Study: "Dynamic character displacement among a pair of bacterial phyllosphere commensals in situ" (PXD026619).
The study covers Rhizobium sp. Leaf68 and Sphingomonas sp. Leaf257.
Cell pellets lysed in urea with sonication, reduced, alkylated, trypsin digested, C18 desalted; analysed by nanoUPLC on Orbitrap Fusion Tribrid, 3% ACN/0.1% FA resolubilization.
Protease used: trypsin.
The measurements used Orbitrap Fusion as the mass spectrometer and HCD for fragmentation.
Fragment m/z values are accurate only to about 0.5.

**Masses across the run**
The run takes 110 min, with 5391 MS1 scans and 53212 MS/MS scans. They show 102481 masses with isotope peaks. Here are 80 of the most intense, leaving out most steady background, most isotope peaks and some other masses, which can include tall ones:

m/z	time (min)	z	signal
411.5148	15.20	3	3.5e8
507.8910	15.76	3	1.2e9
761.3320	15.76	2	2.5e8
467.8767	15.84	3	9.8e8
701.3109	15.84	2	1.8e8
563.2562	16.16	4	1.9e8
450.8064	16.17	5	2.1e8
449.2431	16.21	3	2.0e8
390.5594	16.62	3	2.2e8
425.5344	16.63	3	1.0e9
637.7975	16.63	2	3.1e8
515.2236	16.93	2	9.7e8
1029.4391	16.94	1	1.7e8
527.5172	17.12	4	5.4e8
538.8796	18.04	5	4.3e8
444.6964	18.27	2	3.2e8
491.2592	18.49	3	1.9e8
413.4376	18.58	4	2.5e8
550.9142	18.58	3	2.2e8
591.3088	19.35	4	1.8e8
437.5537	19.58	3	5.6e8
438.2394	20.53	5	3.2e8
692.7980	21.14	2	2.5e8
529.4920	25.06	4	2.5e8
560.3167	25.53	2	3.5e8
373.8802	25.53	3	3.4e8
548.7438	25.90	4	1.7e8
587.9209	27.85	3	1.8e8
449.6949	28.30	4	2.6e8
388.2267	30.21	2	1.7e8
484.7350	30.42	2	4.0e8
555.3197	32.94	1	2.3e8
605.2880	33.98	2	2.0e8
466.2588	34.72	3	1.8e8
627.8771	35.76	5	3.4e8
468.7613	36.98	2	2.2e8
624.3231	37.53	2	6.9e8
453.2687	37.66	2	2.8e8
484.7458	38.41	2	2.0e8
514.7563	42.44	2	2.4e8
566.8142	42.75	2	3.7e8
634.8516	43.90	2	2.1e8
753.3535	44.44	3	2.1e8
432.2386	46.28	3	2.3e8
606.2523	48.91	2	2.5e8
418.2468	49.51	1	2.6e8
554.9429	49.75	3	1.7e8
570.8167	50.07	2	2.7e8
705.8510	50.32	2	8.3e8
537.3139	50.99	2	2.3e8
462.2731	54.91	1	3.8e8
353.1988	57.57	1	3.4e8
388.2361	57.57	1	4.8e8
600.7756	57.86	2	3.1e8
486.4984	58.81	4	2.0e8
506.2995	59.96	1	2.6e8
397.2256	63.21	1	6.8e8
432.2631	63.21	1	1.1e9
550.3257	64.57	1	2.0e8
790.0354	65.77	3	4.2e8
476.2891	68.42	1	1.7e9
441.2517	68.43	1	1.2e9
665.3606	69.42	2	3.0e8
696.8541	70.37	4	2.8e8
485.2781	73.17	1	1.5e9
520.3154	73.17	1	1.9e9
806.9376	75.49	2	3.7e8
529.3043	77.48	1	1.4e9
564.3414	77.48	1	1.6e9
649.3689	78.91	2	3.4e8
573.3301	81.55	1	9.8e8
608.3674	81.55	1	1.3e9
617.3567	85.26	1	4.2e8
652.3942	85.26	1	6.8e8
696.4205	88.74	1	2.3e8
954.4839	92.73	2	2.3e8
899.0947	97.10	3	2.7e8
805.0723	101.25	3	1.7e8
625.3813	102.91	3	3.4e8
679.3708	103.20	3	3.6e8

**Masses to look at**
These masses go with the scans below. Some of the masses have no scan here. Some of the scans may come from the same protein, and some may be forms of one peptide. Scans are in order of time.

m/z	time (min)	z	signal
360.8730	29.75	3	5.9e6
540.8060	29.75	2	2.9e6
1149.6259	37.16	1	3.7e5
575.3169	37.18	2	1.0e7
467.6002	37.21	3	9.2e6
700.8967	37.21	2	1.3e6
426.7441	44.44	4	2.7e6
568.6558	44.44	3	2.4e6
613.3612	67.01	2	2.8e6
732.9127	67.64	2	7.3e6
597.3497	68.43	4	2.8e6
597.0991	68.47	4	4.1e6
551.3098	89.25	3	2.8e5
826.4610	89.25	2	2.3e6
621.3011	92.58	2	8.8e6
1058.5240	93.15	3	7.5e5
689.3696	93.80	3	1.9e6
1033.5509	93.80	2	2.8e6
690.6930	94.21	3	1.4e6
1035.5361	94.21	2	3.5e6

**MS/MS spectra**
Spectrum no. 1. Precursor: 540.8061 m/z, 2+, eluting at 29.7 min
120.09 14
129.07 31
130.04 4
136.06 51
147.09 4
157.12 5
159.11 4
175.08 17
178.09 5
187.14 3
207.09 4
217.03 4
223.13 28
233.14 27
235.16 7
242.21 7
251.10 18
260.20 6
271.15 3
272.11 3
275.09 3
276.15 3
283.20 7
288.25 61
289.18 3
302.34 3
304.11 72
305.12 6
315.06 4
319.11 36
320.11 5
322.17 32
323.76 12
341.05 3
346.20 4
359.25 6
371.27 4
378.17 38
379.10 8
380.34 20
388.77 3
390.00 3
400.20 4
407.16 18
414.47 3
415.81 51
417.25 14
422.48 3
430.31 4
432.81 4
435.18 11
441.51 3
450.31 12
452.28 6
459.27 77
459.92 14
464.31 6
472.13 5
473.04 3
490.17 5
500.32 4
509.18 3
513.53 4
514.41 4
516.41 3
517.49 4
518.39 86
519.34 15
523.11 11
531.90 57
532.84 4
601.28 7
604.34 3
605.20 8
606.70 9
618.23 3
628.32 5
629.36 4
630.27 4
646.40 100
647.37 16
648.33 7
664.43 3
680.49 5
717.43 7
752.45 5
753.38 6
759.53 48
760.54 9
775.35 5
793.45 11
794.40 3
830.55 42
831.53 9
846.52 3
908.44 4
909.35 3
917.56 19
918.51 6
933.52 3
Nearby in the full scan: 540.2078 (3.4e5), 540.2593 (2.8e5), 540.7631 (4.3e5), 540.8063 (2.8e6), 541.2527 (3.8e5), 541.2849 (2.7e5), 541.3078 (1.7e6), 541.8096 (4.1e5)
Top candidate: YSALKTELR, firm, 99%
Explained peaks:
mz,ion
175.08,y1
288.25,y2
417.25,y3
518.39,y4
646.40,y5
759.53,y6
380.34,y6^2
830.55,y7
415.81,y7^2
917.56,y8
459.27,y8^2
251.10,b2
322.17,b3
435.18,b4
664.43,b6
793.45,b7
157.12,y1-H2O
500.32,y4-H2O
450.31,y8-H2O^2
233.14,b2-H2O
304.11,b3-H2O
775.35,b7-H2O
223.13,a2
531.90,precursor-H2O^2
519.34,y4 isotope
760.54,y6 isotope
794.40,b7 isotope
831.53,y7 isotope
918.51,y8 isotope

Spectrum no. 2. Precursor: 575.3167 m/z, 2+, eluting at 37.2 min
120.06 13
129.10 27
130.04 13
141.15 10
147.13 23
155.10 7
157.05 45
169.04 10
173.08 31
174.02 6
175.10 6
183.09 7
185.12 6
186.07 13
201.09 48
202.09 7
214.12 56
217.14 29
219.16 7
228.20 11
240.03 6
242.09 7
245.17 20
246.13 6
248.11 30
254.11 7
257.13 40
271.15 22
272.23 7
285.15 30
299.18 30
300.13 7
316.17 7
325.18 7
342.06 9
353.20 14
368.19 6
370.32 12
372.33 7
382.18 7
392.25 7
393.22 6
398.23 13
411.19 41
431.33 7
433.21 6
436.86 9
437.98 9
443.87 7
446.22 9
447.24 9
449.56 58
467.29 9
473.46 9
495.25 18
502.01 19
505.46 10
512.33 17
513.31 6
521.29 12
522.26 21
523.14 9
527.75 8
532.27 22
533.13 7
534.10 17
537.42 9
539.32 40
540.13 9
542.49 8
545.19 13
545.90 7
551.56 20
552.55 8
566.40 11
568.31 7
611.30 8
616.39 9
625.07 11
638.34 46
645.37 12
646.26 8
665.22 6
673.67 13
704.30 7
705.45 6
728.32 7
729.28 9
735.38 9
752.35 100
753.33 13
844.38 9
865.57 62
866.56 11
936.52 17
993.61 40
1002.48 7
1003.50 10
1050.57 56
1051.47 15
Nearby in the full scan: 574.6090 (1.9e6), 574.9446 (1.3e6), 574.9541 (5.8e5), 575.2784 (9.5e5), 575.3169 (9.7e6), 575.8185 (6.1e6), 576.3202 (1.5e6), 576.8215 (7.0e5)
Top candidate: VGGALNVQYTK, firm, 99%
Explained peaks:
mz,ion
147.13,y1
248.11,y2
411.19,y3
539.32,y4
638.34,y5
752.35,y6
865.57,y7
433.21,y7^2
936.52,y8
993.61,y9
1050.57,y10
157.05,b2
214.12,b3
285.15,b4
398.23,b5
512.33,b6
611.30,b7
1003.50,b10
521.29,y4-H2O
522.26,y4-NH3
735.38,y6-NH3
495.25,b6-NH3
186.07,a3
257.13,a4
129.10,a2 or y1-H2O
566.40,precursor-H2O^2
513.31,b6 isotope
523.14,y4-NH3 isotope
540.13,y4 isotope
753.33,y6 isotope
866.56,y7 isotope
1051.47,y10 isotope

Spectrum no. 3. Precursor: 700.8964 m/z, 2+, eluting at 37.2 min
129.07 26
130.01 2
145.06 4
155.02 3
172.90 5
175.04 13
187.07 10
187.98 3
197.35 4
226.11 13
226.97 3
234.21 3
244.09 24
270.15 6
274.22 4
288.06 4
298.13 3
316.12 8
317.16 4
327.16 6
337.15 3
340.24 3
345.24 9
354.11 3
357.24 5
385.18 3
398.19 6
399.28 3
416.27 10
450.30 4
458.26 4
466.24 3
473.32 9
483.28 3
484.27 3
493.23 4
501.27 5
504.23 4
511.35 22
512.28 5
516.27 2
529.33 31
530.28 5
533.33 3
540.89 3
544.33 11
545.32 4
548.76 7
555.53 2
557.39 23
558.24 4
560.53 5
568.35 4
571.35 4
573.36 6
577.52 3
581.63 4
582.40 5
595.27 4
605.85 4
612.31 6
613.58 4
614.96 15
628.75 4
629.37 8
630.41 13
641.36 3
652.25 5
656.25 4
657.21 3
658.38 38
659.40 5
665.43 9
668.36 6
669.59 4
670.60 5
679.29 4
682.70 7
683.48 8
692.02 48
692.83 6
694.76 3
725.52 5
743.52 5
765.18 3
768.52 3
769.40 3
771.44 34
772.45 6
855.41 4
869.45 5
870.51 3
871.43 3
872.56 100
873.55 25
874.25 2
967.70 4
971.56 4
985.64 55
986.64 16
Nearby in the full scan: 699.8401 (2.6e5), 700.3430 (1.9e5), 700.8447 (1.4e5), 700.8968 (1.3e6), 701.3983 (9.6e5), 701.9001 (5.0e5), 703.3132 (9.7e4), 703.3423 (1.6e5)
Top candidate: ATDKLTLNAQAVR, firm, 99%
Explained peaks:
mz,ion
175.04,y1
274.22,y2
345.24,y3
473.32,y4
544.33,y5
658.38,y6
771.44,y7
872.56,y8
985.64,y9
557.39,y10^2
614.96,y11^2
665.43,y12^2
288.06,b3
416.27,b4
529.33,b5
630.41,b6
743.52,b7
641.36,y6-NH3
155.02,b2-H2O
270.15,b3-H2O
398.19,b4-H2O
511.35,b5-H2O
725.52,b7-H2O
145.06,a2
692.02,precursor-H2O^2
530.28,b5 isotope
545.32,y5 isotope
659.40,y6 isotope
772.45,y7 isotope
873.55,y8 isotope
986.64,y9 isotope

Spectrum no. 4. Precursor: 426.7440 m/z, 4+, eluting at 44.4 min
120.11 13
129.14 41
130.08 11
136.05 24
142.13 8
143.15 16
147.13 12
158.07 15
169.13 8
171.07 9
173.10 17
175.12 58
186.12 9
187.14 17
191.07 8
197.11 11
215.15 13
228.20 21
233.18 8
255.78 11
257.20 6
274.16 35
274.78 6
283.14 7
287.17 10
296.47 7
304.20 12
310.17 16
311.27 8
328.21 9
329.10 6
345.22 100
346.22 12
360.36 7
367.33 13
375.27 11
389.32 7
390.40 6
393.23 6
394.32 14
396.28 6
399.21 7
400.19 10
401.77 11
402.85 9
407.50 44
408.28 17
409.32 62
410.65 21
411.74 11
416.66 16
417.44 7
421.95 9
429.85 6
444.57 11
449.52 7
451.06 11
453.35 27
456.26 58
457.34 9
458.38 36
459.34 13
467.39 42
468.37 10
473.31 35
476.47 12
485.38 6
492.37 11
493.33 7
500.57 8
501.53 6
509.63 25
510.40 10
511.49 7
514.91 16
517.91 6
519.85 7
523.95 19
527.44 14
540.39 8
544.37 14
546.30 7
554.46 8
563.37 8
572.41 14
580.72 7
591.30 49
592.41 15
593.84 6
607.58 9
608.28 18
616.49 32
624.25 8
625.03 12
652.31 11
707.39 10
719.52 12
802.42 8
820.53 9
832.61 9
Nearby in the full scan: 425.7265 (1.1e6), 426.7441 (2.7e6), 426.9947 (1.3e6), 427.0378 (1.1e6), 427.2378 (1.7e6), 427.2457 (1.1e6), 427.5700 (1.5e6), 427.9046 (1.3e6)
Compared with scan 3, the neutral mass is about 303.17 Da heavier. Shared peaks include that scan's y1, y2, y3, y4 and y5. Shifted by that mass: scan 3's b3 to 591.30 (b5 here).
Top candidate: FRATDKLTLNAQAVR, firm, 99%
Explained peaks:
mz,ion
175.12,y1
274.16,y2
345.22,y3
473.31,y4
544.37,y5
304.20,b2
375.27,b3
591.30,b5
416.66,b7^2
467.39,b8^2
523.95,b9^2
616.49,b11^2
158.07,y1-NH3
257.20,y2-NH3
328.21,y3-NH3
456.26,y4-NH3
120.11,immonium F
457.34,y4-NH3 isotope
592.41,b5 isotope

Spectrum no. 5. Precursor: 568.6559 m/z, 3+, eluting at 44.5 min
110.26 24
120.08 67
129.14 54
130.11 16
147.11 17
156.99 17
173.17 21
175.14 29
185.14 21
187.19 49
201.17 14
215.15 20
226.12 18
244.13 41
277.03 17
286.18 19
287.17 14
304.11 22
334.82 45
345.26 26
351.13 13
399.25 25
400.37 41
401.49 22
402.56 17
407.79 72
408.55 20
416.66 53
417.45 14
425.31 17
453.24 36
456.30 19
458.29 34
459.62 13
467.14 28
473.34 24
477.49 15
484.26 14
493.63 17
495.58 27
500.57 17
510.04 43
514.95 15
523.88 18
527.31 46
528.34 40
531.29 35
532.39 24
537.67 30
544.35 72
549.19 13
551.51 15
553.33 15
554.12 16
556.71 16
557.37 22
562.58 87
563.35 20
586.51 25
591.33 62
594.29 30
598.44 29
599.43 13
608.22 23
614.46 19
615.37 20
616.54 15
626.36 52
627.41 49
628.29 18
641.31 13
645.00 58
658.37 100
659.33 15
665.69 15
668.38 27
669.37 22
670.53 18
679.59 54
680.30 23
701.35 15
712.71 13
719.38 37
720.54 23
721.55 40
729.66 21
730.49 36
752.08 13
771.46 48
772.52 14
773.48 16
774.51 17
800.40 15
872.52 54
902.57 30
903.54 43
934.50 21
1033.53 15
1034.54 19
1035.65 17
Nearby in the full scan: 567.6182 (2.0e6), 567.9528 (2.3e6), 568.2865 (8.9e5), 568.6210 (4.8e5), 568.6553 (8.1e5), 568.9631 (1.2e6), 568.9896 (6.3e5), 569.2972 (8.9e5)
The same neutral mass as scan 4, at another charge and at about the same time. The peaks in common include that scan's b2, b5, b7^2, b9^2, y1, y3, y4 and y5.
Top candidate: FRATDKLTLNAQAVR, firm, 99%
Explained peaks:
mz,ion
175.14,y1
345.26,y3
173.17,y3^2
473.34,y4
544.35,y5
658.37,y6
771.46,y7
872.52,y8
557.37,y10^2
665.69,y12^2
304.11,b2
591.33,b5
719.38,b6
416.66,b7^2
523.88,b9^2
680.30,b12^2
456.30,y4-NH3
641.31,y6-NH3
286.18,b2-H2O
458.29,b4-H2O or b8-H2O^2
701.35,b6-H2O or y13^2
562.58,precursor-H2O^3
120.08,immonium F
659.33,y6 isotope
772.52,y7 isotope

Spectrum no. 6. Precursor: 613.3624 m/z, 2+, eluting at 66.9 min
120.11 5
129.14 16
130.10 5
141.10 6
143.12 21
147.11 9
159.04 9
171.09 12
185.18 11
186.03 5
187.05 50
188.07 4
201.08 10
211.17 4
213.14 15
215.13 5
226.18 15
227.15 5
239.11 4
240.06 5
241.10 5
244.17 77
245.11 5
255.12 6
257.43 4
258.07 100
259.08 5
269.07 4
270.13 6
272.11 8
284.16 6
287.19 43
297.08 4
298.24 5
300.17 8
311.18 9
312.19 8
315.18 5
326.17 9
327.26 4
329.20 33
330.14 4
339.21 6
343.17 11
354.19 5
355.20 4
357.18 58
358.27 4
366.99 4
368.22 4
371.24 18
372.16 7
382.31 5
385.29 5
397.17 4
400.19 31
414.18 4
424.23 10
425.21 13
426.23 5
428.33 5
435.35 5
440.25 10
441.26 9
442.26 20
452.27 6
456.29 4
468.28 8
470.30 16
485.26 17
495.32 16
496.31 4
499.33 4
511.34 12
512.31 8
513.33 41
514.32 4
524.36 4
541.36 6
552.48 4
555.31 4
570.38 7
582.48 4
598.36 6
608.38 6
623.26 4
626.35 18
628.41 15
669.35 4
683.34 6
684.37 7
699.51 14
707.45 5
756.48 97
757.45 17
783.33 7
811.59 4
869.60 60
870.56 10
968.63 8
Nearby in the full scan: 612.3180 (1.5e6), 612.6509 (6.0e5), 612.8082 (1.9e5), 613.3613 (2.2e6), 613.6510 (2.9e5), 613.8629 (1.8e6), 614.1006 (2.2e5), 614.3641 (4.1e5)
Top candidate: GEAVIGASAIIPK, tentative, 50%; or GEAVLGASAIIPK, tentative, 50%
Explained peaks for the first candidate:
mz,ion
147.11,y1
244.17,y2
541.36,y5
628.41,y6
699.51,y7
756.48,y8
869.60,y9
968.63,y10
187.05,b2
258.07,b3
598.36,b7
129.14,y1-H2O
226.18,y2-H2O
524.36,y5-NH3
240.06,b3-H2O
159.04,a2
329.20,a4
442.26,a5
499.33,a6
570.38,a7
357.18,b4 or y3
470.30,b5 or y4
757.45,y8 isotope
870.56,y9 isotope

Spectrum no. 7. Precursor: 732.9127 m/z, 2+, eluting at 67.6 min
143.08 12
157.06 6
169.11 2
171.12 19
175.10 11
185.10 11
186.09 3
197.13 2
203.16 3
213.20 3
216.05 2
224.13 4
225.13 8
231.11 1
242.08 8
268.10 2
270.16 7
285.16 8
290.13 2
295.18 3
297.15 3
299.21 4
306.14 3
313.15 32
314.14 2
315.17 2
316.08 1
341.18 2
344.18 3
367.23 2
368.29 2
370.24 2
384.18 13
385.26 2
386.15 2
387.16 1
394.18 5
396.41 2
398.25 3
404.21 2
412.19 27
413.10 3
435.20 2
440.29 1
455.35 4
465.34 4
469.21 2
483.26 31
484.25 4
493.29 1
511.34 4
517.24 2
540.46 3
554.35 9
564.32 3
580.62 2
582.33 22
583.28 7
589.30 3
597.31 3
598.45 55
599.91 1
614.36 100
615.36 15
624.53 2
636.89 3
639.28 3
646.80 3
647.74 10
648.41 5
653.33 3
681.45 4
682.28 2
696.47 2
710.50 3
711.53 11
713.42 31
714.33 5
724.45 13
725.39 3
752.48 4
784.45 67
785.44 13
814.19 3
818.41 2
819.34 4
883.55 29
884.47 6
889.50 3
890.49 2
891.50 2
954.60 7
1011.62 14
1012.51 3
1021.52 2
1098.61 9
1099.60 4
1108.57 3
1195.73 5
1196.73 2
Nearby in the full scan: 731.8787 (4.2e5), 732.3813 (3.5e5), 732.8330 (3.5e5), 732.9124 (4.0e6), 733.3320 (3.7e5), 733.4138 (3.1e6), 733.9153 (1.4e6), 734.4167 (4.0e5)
Top candidate: GIVPSGAVAVPLNDR, firm, 99%
Explained peaks:
mz,ion
175.10,y1
290.13,y2
404.21,y3
614.36,y5
713.42,y6
784.45,y7
883.55,y8
954.60,y9
1011.62,y10
1098.61,y11
1195.73,y12
598.45,y12^2
647.74,y13^2
171.12,b2
270.16,b3
511.34,b6
582.33,b7
681.45,b8
752.48,b9
157.06,y1-H2O
386.15,y3-H2O
597.31,y5-NH3
564.32,b7-H2O
143.08,a2
483.26,a6
554.35,a7
583.28,b7 isotope
615.36,y5 isotope
682.28,b8 isotope
714.33,y6 isotope
785.44,y7 isotope
884.47,y8 isotope
1012.51,y10 isotope
1099.60,y11 isotope
1196.73,y12 isotope

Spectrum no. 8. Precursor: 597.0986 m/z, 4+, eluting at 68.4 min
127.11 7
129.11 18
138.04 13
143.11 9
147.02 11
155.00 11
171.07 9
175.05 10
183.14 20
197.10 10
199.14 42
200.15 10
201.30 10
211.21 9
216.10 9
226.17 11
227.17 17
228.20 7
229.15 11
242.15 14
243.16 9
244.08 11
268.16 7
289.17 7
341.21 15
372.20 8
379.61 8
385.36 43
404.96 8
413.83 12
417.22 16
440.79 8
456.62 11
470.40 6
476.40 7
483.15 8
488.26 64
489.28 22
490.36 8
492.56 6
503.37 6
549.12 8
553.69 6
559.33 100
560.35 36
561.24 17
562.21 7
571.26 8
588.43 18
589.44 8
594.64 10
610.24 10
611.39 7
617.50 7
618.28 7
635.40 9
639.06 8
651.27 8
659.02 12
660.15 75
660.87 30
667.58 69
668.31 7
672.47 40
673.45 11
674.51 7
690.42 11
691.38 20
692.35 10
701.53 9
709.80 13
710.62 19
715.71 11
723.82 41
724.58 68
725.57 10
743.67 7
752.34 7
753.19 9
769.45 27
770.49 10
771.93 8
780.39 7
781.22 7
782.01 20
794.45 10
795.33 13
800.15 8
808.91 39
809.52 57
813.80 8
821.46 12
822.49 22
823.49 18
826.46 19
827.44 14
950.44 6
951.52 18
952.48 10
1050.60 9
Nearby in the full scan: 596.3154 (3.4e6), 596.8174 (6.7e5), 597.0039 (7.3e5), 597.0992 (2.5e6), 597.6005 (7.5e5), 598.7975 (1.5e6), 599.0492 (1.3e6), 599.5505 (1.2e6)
Top candidate: IKHNLKGSLEVGGLLGPLAAQNR, firm, 99%
Explained peaks:
mz,ion
175.05,y1
289.17,y2
417.22,y3
488.26,y4
559.33,y5
672.47,y6
769.45,y7
385.36,y7^2
826.46,y8
413.83,y8^2
242.15,b2
639.06,b12^2
667.58,b13^2
723.82,b14^2
780.39,b15^2
808.91,b16^2
489.28,y4 isotope
560.35,y5 isotope
673.45,y6 isotope
770.49,y7 isotope

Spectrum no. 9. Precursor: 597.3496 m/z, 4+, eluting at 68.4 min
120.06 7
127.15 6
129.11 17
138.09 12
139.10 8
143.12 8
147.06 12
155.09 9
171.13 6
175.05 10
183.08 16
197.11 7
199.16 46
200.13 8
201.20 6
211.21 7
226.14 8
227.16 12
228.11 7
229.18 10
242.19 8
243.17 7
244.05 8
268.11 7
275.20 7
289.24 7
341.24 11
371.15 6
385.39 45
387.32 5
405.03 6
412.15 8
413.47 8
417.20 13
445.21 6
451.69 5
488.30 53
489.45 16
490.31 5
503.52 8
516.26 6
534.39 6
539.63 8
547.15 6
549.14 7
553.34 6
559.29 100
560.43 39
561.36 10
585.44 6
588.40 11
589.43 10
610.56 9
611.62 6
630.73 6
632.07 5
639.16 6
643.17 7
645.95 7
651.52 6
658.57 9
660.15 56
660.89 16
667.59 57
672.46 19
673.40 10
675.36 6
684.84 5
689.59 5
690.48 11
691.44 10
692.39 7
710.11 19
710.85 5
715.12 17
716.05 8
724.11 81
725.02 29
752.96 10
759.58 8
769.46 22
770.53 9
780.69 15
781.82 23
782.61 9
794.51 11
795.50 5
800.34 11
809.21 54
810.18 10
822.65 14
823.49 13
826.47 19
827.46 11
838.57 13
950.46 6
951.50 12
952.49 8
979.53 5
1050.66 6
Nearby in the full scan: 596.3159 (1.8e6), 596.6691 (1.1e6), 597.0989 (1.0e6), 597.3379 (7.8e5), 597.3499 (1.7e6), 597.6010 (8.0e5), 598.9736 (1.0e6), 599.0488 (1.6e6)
Top candidate: IKHNLKGSLEVGGLLGPLAAQNR at M+1, firm, 99%
Explained peaks:
mz,ion
175.05,y1
289.24,y2
417.20,y3
488.30,y4
559.29,y5
672.46,y6
769.46,y7
385.39,y7^2
826.47,y8
242.19,b2
610.56,b11^2
667.59,b13^2
724.11,b14^2
780.69,b15^2
809.21,b16^2
588.40,b5-H2O
658.57,b13-H2O^2
715.12,b14-H2O^2
489.45,y4 isotope
560.43,y5 isotope
673.40,y6 isotope
770.53,y7 isotope
827.46,y8 isotope

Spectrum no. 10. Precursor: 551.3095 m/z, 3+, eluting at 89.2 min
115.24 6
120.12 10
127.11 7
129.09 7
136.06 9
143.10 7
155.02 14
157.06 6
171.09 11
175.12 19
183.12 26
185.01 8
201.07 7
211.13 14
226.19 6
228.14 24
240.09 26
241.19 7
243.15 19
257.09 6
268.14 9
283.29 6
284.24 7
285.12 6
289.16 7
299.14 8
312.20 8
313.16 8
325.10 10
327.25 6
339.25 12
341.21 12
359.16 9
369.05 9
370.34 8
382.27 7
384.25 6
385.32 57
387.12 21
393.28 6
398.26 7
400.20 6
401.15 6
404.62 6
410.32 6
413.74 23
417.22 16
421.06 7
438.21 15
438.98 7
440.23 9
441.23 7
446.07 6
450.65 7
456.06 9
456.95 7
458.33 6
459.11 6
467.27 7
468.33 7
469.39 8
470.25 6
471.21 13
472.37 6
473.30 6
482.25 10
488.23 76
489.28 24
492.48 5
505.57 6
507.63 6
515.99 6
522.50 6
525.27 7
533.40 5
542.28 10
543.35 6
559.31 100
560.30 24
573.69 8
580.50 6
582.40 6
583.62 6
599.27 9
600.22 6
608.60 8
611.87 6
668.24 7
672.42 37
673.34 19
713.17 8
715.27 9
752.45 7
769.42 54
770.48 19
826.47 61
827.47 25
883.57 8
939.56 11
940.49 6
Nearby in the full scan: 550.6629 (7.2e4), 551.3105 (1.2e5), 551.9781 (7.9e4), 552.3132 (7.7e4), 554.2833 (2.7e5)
Against scan 8, this peptide measures about 733.46 Da lighter. Shared peaks include scan 8's y1, y2, y3, y4, y5, y6, y7 and y7^2.
Top candidate: GSLEVGGLLGPLAAQNR, firm, 99%
Explained peaks:
mz,ion
175.12,y1
289.16,y2
417.22,y3
488.23,y4
559.31,y5
672.42,y6
769.42,y7
385.32,y7^2
939.56,y9
387.12,b4
883.57,b10
400.20,y3-NH3
471.21,y4-NH3
542.28,y5-NH3
752.45,y7-NH3
240.09,b3-H2O
525.27,b6-H2O
359.16,a4
413.74,y8^2 or b9^2
826.47,y8 or b9
489.28,y4 isotope
560.30,y5 isotope
673.34,y6 isotope
770.48,y7 isotope
940.49,y9 isotope

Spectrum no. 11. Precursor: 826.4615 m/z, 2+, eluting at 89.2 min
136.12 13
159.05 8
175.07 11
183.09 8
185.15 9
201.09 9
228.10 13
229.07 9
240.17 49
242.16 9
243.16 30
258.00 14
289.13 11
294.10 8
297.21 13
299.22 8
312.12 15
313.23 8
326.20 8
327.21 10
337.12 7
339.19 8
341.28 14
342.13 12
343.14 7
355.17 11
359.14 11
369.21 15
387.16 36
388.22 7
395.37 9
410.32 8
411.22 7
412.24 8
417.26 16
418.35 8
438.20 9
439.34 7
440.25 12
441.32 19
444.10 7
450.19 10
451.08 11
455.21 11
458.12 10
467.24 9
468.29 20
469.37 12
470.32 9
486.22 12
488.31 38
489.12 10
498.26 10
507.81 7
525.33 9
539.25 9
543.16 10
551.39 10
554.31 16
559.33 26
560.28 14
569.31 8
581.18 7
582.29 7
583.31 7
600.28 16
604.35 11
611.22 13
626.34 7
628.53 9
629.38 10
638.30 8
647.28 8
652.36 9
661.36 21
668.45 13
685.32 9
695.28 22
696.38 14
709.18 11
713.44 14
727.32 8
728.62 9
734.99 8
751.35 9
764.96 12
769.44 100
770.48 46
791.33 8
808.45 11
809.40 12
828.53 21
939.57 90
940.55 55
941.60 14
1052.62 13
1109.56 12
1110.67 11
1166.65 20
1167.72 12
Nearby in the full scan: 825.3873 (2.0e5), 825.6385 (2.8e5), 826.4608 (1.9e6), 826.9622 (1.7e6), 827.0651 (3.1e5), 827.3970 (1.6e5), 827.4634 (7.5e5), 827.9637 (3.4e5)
Same neutral mass as scan 10, at another charge and at about the same time. Shared peaks include that scan's b4, y1, y2, y3, y4, y5, y7 and y9.
Top candidate: GSLEVGGLLGPLAAQNR, firm, 99%
Explained peaks:
mz,ion
175.07,y1
289.13,y2
417.26,y3
488.31,y4
559.33,y5
769.44,y7
939.57,y9
1052.62,y10
1109.56,y11
1166.65,y12
387.16,b4
486.22,b5
543.16,b6
600.28,b7
713.44,b8
809.40,y8-NH3
240.17,b3-H2O
369.21,b4-H2O
468.29,b5-H2O
525.33,b6-H2O
583.31,b7-NH3
808.45,b9-H2O
359.14,a4
388.22,b4 isotope
489.12,y4 isotope
770.48,y7 isotope
940.55,y9 isotope
1110.67,y11 isotope
1167.72,y12 isotope

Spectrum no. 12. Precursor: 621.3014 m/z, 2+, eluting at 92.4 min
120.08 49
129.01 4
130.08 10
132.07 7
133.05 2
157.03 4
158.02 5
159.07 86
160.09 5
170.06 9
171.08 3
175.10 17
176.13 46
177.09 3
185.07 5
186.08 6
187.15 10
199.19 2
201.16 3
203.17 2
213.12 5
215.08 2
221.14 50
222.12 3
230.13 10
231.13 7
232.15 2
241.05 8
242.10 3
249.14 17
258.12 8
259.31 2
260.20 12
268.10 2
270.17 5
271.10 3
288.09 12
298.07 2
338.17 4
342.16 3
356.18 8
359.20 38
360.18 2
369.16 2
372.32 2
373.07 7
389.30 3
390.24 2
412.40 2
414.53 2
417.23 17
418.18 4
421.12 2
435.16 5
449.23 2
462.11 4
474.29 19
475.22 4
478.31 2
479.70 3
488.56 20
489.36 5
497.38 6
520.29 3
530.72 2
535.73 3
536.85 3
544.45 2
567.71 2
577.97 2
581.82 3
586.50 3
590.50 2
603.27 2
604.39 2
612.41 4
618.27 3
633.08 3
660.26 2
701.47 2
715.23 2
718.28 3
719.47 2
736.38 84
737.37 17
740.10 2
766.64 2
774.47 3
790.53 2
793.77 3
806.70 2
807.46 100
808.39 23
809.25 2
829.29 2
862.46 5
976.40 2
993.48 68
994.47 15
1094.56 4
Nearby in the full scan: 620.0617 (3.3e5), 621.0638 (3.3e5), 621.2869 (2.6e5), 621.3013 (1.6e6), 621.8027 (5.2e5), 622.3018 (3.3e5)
Top candidate: FTWADFDAIR, firm, 99%
Explained peaks:
mz,ion
175.10,y1
288.09,y2
359.20,y3
474.29,y4
736.38,y6
807.46,y7
993.48,y8
1094.56,y9
249.14,b2
435.16,b3
270.17,y2-H2O
718.28,y6-H2O
417.23,b3-H2O
221.14,a2
478.31,a4
159.07,immonium W
360.18,y3 isotope
475.22,y4 isotope
737.37,y6 isotope
808.39,y7 isotope
994.47,y8 isotope

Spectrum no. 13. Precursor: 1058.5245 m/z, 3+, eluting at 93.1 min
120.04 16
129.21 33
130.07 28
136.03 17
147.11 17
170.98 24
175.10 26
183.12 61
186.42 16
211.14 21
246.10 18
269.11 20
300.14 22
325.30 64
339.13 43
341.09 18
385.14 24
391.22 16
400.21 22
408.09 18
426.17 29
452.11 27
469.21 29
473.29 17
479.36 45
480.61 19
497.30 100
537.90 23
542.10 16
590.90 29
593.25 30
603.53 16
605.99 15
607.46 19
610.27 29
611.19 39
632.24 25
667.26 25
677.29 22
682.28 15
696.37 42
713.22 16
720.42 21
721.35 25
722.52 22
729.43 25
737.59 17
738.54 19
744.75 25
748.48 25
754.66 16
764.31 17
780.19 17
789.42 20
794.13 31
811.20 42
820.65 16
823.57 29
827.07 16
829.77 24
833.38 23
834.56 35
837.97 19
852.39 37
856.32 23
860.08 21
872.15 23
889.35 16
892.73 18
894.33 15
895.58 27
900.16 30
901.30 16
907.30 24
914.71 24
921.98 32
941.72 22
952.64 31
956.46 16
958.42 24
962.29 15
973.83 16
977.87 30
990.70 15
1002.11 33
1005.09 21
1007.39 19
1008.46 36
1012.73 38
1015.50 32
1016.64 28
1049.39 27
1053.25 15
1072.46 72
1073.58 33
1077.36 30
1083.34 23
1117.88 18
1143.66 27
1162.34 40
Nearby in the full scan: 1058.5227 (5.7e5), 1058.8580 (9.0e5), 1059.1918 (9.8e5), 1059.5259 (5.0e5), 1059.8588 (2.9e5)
Top candidate: LGAPINTAIPENYKNSFSLAGGFDYAATDR, firm, 99%
Explained peaks:
mz,ion
175.10,y1
391.22,y3
696.37,y6
811.20,y7
958.42,y8
1015.50,y9
1072.46,y10
1143.66,y11
789.42,y15^2
1162.34,y21^2
1002.11,y28^3
170.98,b2
339.13,b4
452.11,b5
667.26,b7
1077.36,b11
721.35,b8-NH3
833.38,b9-H2O or b16-H2O^2
120.04,immonium F
136.03,immonium Y
1073.58,y10 isotope

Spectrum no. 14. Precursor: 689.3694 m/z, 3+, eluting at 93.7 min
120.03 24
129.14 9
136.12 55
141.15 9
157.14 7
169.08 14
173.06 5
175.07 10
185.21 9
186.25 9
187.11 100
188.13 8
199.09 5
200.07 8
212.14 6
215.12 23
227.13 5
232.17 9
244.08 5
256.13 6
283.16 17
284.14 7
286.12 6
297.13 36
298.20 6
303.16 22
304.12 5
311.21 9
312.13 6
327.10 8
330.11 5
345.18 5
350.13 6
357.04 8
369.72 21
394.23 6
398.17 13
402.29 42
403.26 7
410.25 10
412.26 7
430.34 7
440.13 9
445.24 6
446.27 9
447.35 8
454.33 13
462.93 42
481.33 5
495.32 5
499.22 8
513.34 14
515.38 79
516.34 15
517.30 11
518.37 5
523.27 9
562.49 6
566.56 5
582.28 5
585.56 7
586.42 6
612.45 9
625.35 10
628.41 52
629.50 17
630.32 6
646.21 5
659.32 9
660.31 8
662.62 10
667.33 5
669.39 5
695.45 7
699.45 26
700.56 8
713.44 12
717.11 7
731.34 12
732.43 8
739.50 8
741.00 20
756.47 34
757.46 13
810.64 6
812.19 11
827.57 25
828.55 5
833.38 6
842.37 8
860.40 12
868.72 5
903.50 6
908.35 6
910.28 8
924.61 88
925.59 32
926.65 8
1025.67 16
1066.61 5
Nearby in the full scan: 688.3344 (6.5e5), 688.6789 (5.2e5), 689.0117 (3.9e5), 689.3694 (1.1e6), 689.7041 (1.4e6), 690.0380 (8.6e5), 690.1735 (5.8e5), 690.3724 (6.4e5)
Top candidate: TIDGATATFYTPAQIIVAGR, firm, 99%
Explained peaks:
mz,ion
175.07,y1
232.17,y2
303.16,y3
402.29,y4
515.38,y5
628.41,y6
756.47,y7
827.57,y8
924.61,y9
462.93,y9^2
1025.67,y10
513.34,y10^2
330.11,b3
731.34,b8
157.14,y1-H2O
739.50,y7-NH3
713.44,b8-H2O
860.40,b9-H2O
187.11,a2
215.12,b2 or y2-NH3
120.03,immonium F
136.12,immonium Y
403.26,y4 isotope
516.34,y5 isotope
629.50,y6 isotope
757.46,y7 isotope
828.55,y8 isotope
925.59,y9 isotope

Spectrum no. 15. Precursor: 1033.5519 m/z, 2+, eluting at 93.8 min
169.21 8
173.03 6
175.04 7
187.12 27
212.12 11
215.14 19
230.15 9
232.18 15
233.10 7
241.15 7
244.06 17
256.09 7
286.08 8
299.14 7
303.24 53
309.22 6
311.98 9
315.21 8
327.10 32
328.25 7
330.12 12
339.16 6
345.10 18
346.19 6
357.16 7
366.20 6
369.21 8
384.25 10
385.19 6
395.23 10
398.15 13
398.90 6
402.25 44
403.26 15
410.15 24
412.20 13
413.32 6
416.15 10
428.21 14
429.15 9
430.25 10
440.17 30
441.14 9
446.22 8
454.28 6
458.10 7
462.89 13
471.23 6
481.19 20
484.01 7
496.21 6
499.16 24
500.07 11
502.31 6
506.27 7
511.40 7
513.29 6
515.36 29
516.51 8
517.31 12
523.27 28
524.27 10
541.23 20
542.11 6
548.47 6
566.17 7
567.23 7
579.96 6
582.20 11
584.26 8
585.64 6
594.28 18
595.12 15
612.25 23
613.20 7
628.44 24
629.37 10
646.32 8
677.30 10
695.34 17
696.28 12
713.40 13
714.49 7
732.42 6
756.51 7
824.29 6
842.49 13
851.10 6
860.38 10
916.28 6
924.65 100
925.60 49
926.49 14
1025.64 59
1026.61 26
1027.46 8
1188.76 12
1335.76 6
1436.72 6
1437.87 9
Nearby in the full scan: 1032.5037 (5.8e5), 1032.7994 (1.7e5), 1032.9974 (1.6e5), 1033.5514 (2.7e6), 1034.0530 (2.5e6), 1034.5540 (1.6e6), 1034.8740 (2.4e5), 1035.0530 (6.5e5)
Same neutral mass as scan 14, in a different charge state and at about the same time. The peaks in common include that scan's y3, y4, y5, y6, y7, y9, y10 and y10^2.
Top candidate: TIDGATATFYTPAQIIVAGR, firm, 99%
Explained peaks:
mz,ion
175.04,y1
232.18,y2
303.24,y3
402.25,y4
515.36,y5
628.44,y6
756.51,y7
924.65,y9
1025.64,y10
513.29,y10^2
1188.76,y11
1335.76,y12
1436.72,y13
215.14,b2
330.12,b3
384.25,y4-H2O
369.21,b4-H2O
440.17,b5-H2O
541.23,b6-H2O
612.25,b7-H2O
713.40,b8-H2O
860.38,b9-H2O
187.12,a2
430.25,a5
403.26,y4 isotope
441.14,b5-H2O isotope
516.51,y5 isotope
542.11,b6-H2O isotope
613.20,b7-H2O isotope
629.37,y6 isotope
714.49,b8-H2O isotope
925.60,y9 isotope
1026.61,y10 isotope

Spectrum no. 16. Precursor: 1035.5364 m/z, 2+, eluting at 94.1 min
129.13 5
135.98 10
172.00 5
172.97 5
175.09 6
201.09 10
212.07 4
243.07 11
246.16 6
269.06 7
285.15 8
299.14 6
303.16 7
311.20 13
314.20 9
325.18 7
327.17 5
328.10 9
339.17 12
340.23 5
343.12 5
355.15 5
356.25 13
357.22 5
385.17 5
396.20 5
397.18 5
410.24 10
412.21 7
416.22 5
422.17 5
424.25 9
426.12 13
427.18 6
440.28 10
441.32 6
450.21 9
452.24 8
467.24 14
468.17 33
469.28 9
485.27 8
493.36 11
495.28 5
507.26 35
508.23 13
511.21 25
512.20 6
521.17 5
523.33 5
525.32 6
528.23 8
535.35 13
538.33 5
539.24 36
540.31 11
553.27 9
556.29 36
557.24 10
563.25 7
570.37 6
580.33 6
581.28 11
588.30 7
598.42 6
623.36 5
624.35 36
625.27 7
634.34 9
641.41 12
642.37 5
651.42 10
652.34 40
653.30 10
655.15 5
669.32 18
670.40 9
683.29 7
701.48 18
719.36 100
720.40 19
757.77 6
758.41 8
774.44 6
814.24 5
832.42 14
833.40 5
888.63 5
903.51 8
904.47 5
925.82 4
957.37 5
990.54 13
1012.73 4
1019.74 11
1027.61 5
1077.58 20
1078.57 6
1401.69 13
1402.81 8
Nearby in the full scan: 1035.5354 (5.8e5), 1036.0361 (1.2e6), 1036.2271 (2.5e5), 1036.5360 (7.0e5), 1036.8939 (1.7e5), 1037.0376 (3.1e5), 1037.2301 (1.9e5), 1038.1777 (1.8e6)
Top candidate: AELGNALPNLSSALPDGFQR, firm, 99%
Explained peaks:
mz,ion
175.09,y1
303.16,y2
450.21,y3
507.26,y4
719.36,y6
832.42,y7
903.51,y8
990.54,y9
1077.58,y10
1401.69,y13
701.48,y13^2
201.09,b2
314.20,b3
485.27,b5
556.29,b6
669.32,b7
285.15,y2-H2O
467.24,b5-H2O
468.17,b5-NH3
538.33,b6-H2O
651.42,b7-H2O
652.34,b7-NH3
343.12,a4
528.23,a6
641.41,a7
539.24,b6-NH3 or y10^2
469.28,b5-NH3 isotope
508.23,y4 isotope
557.24,b6 isotope
653.30,b7-NH3 isotope
670.40,b7 isotope
720.40,y6 isotope
833.40,y7 isotope
904.47,y8 isotope
1078.57,y10 isotope
1402.81,y13 isotope

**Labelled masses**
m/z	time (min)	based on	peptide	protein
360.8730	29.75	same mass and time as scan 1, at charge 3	YSALKTELR	Outer membrane protein transport protein (A0ABU5LNF4)
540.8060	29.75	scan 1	YSALKTELR	Outer membrane protein transport protein (A0ABU5LNF4)
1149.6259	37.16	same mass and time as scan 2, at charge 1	VGGALNVQYTK	Outer membrane protein transport protein (A0ABU5LNF4)
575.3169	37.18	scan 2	VGGALNVQYTK	Outer membrane protein transport protein (A0ABU5LNF4)
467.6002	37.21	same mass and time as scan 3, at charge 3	ATDKLTLNAQAVR	Outer membrane protein transport protein (A0ABU5LNF4)
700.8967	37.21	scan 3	ATDKLTLNAQAVR	Outer membrane protein transport protein (A0ABU5LNF4)
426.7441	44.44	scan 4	FRATDKLTLNAQAVR	Outer membrane protein transport protein (A0ABU5LNF4)
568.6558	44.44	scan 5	FRATDKLTLNAQAVR	Outer membrane protein transport protein (A0ABU5LNF4)
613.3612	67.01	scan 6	GEAVIGASAIIPK (I or L uncertain)	Outer membrane protein transport protein (A0ABU5LNF4)
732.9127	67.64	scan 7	GIVPSGAVAVPLNDR	Outer membrane protein transport protein (A0ABU5LNF4)
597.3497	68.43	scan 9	IKHNLKGSLEVGGLLGPLAAQNR at M+1	a variant or close relative of Outer membrane protein transport protein (A0ABU5LNF4)
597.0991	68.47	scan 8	IKHNLKGSLEVGGLLGPLAAQNR	a variant or close relative of Outer membrane protein transport protein (A0ABU5LNF4)
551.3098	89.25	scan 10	GSLEVGGLLGPLAAQNR	a variant or close relative of Outer membrane protein transport protein (A0ABU5LNF4)
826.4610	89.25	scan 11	GSLEVGGLLGPLAAQNR	a variant or close relative of Outer membrane protein transport protein (A0ABU5LNF4)
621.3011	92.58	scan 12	FTWADFDAIR	Outer membrane protein transport protein (A0ABU5LNF4)
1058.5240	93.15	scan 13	LGAPINTAIPENYKNSFSLAGGFDYAATDR	Outer membrane protein transport protein (A0ABU5LNF4)
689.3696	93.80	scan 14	TIDGATATFYTPAQIIVAGR	Outer membrane protein transport protein (A0ABU5LNF4)
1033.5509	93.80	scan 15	TIDGATATFYTPAQIIVAGR	Outer membrane protein transport protein (A0ABU5LNF4)
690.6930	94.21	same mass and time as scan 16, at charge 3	AELGNALPNLSSALPDGFQR	Outer membrane protein transport protein (A0ABU5LNF4)
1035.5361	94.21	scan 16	AELGNALPNLSSALPDGFQR	Outer membrane protein transport protein (A0ABU5LNF4)

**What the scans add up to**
- Scans 1, 2, 3, 4, 5, 6, 7, 8, 9, 10, 11, 12, 13, 14, 15 and 16: 12 peptides of Outer membrane protein transport protein (N4G62_05460, A0ABU5LNF4, Sphingomonas sanguinis) or of its close relatives.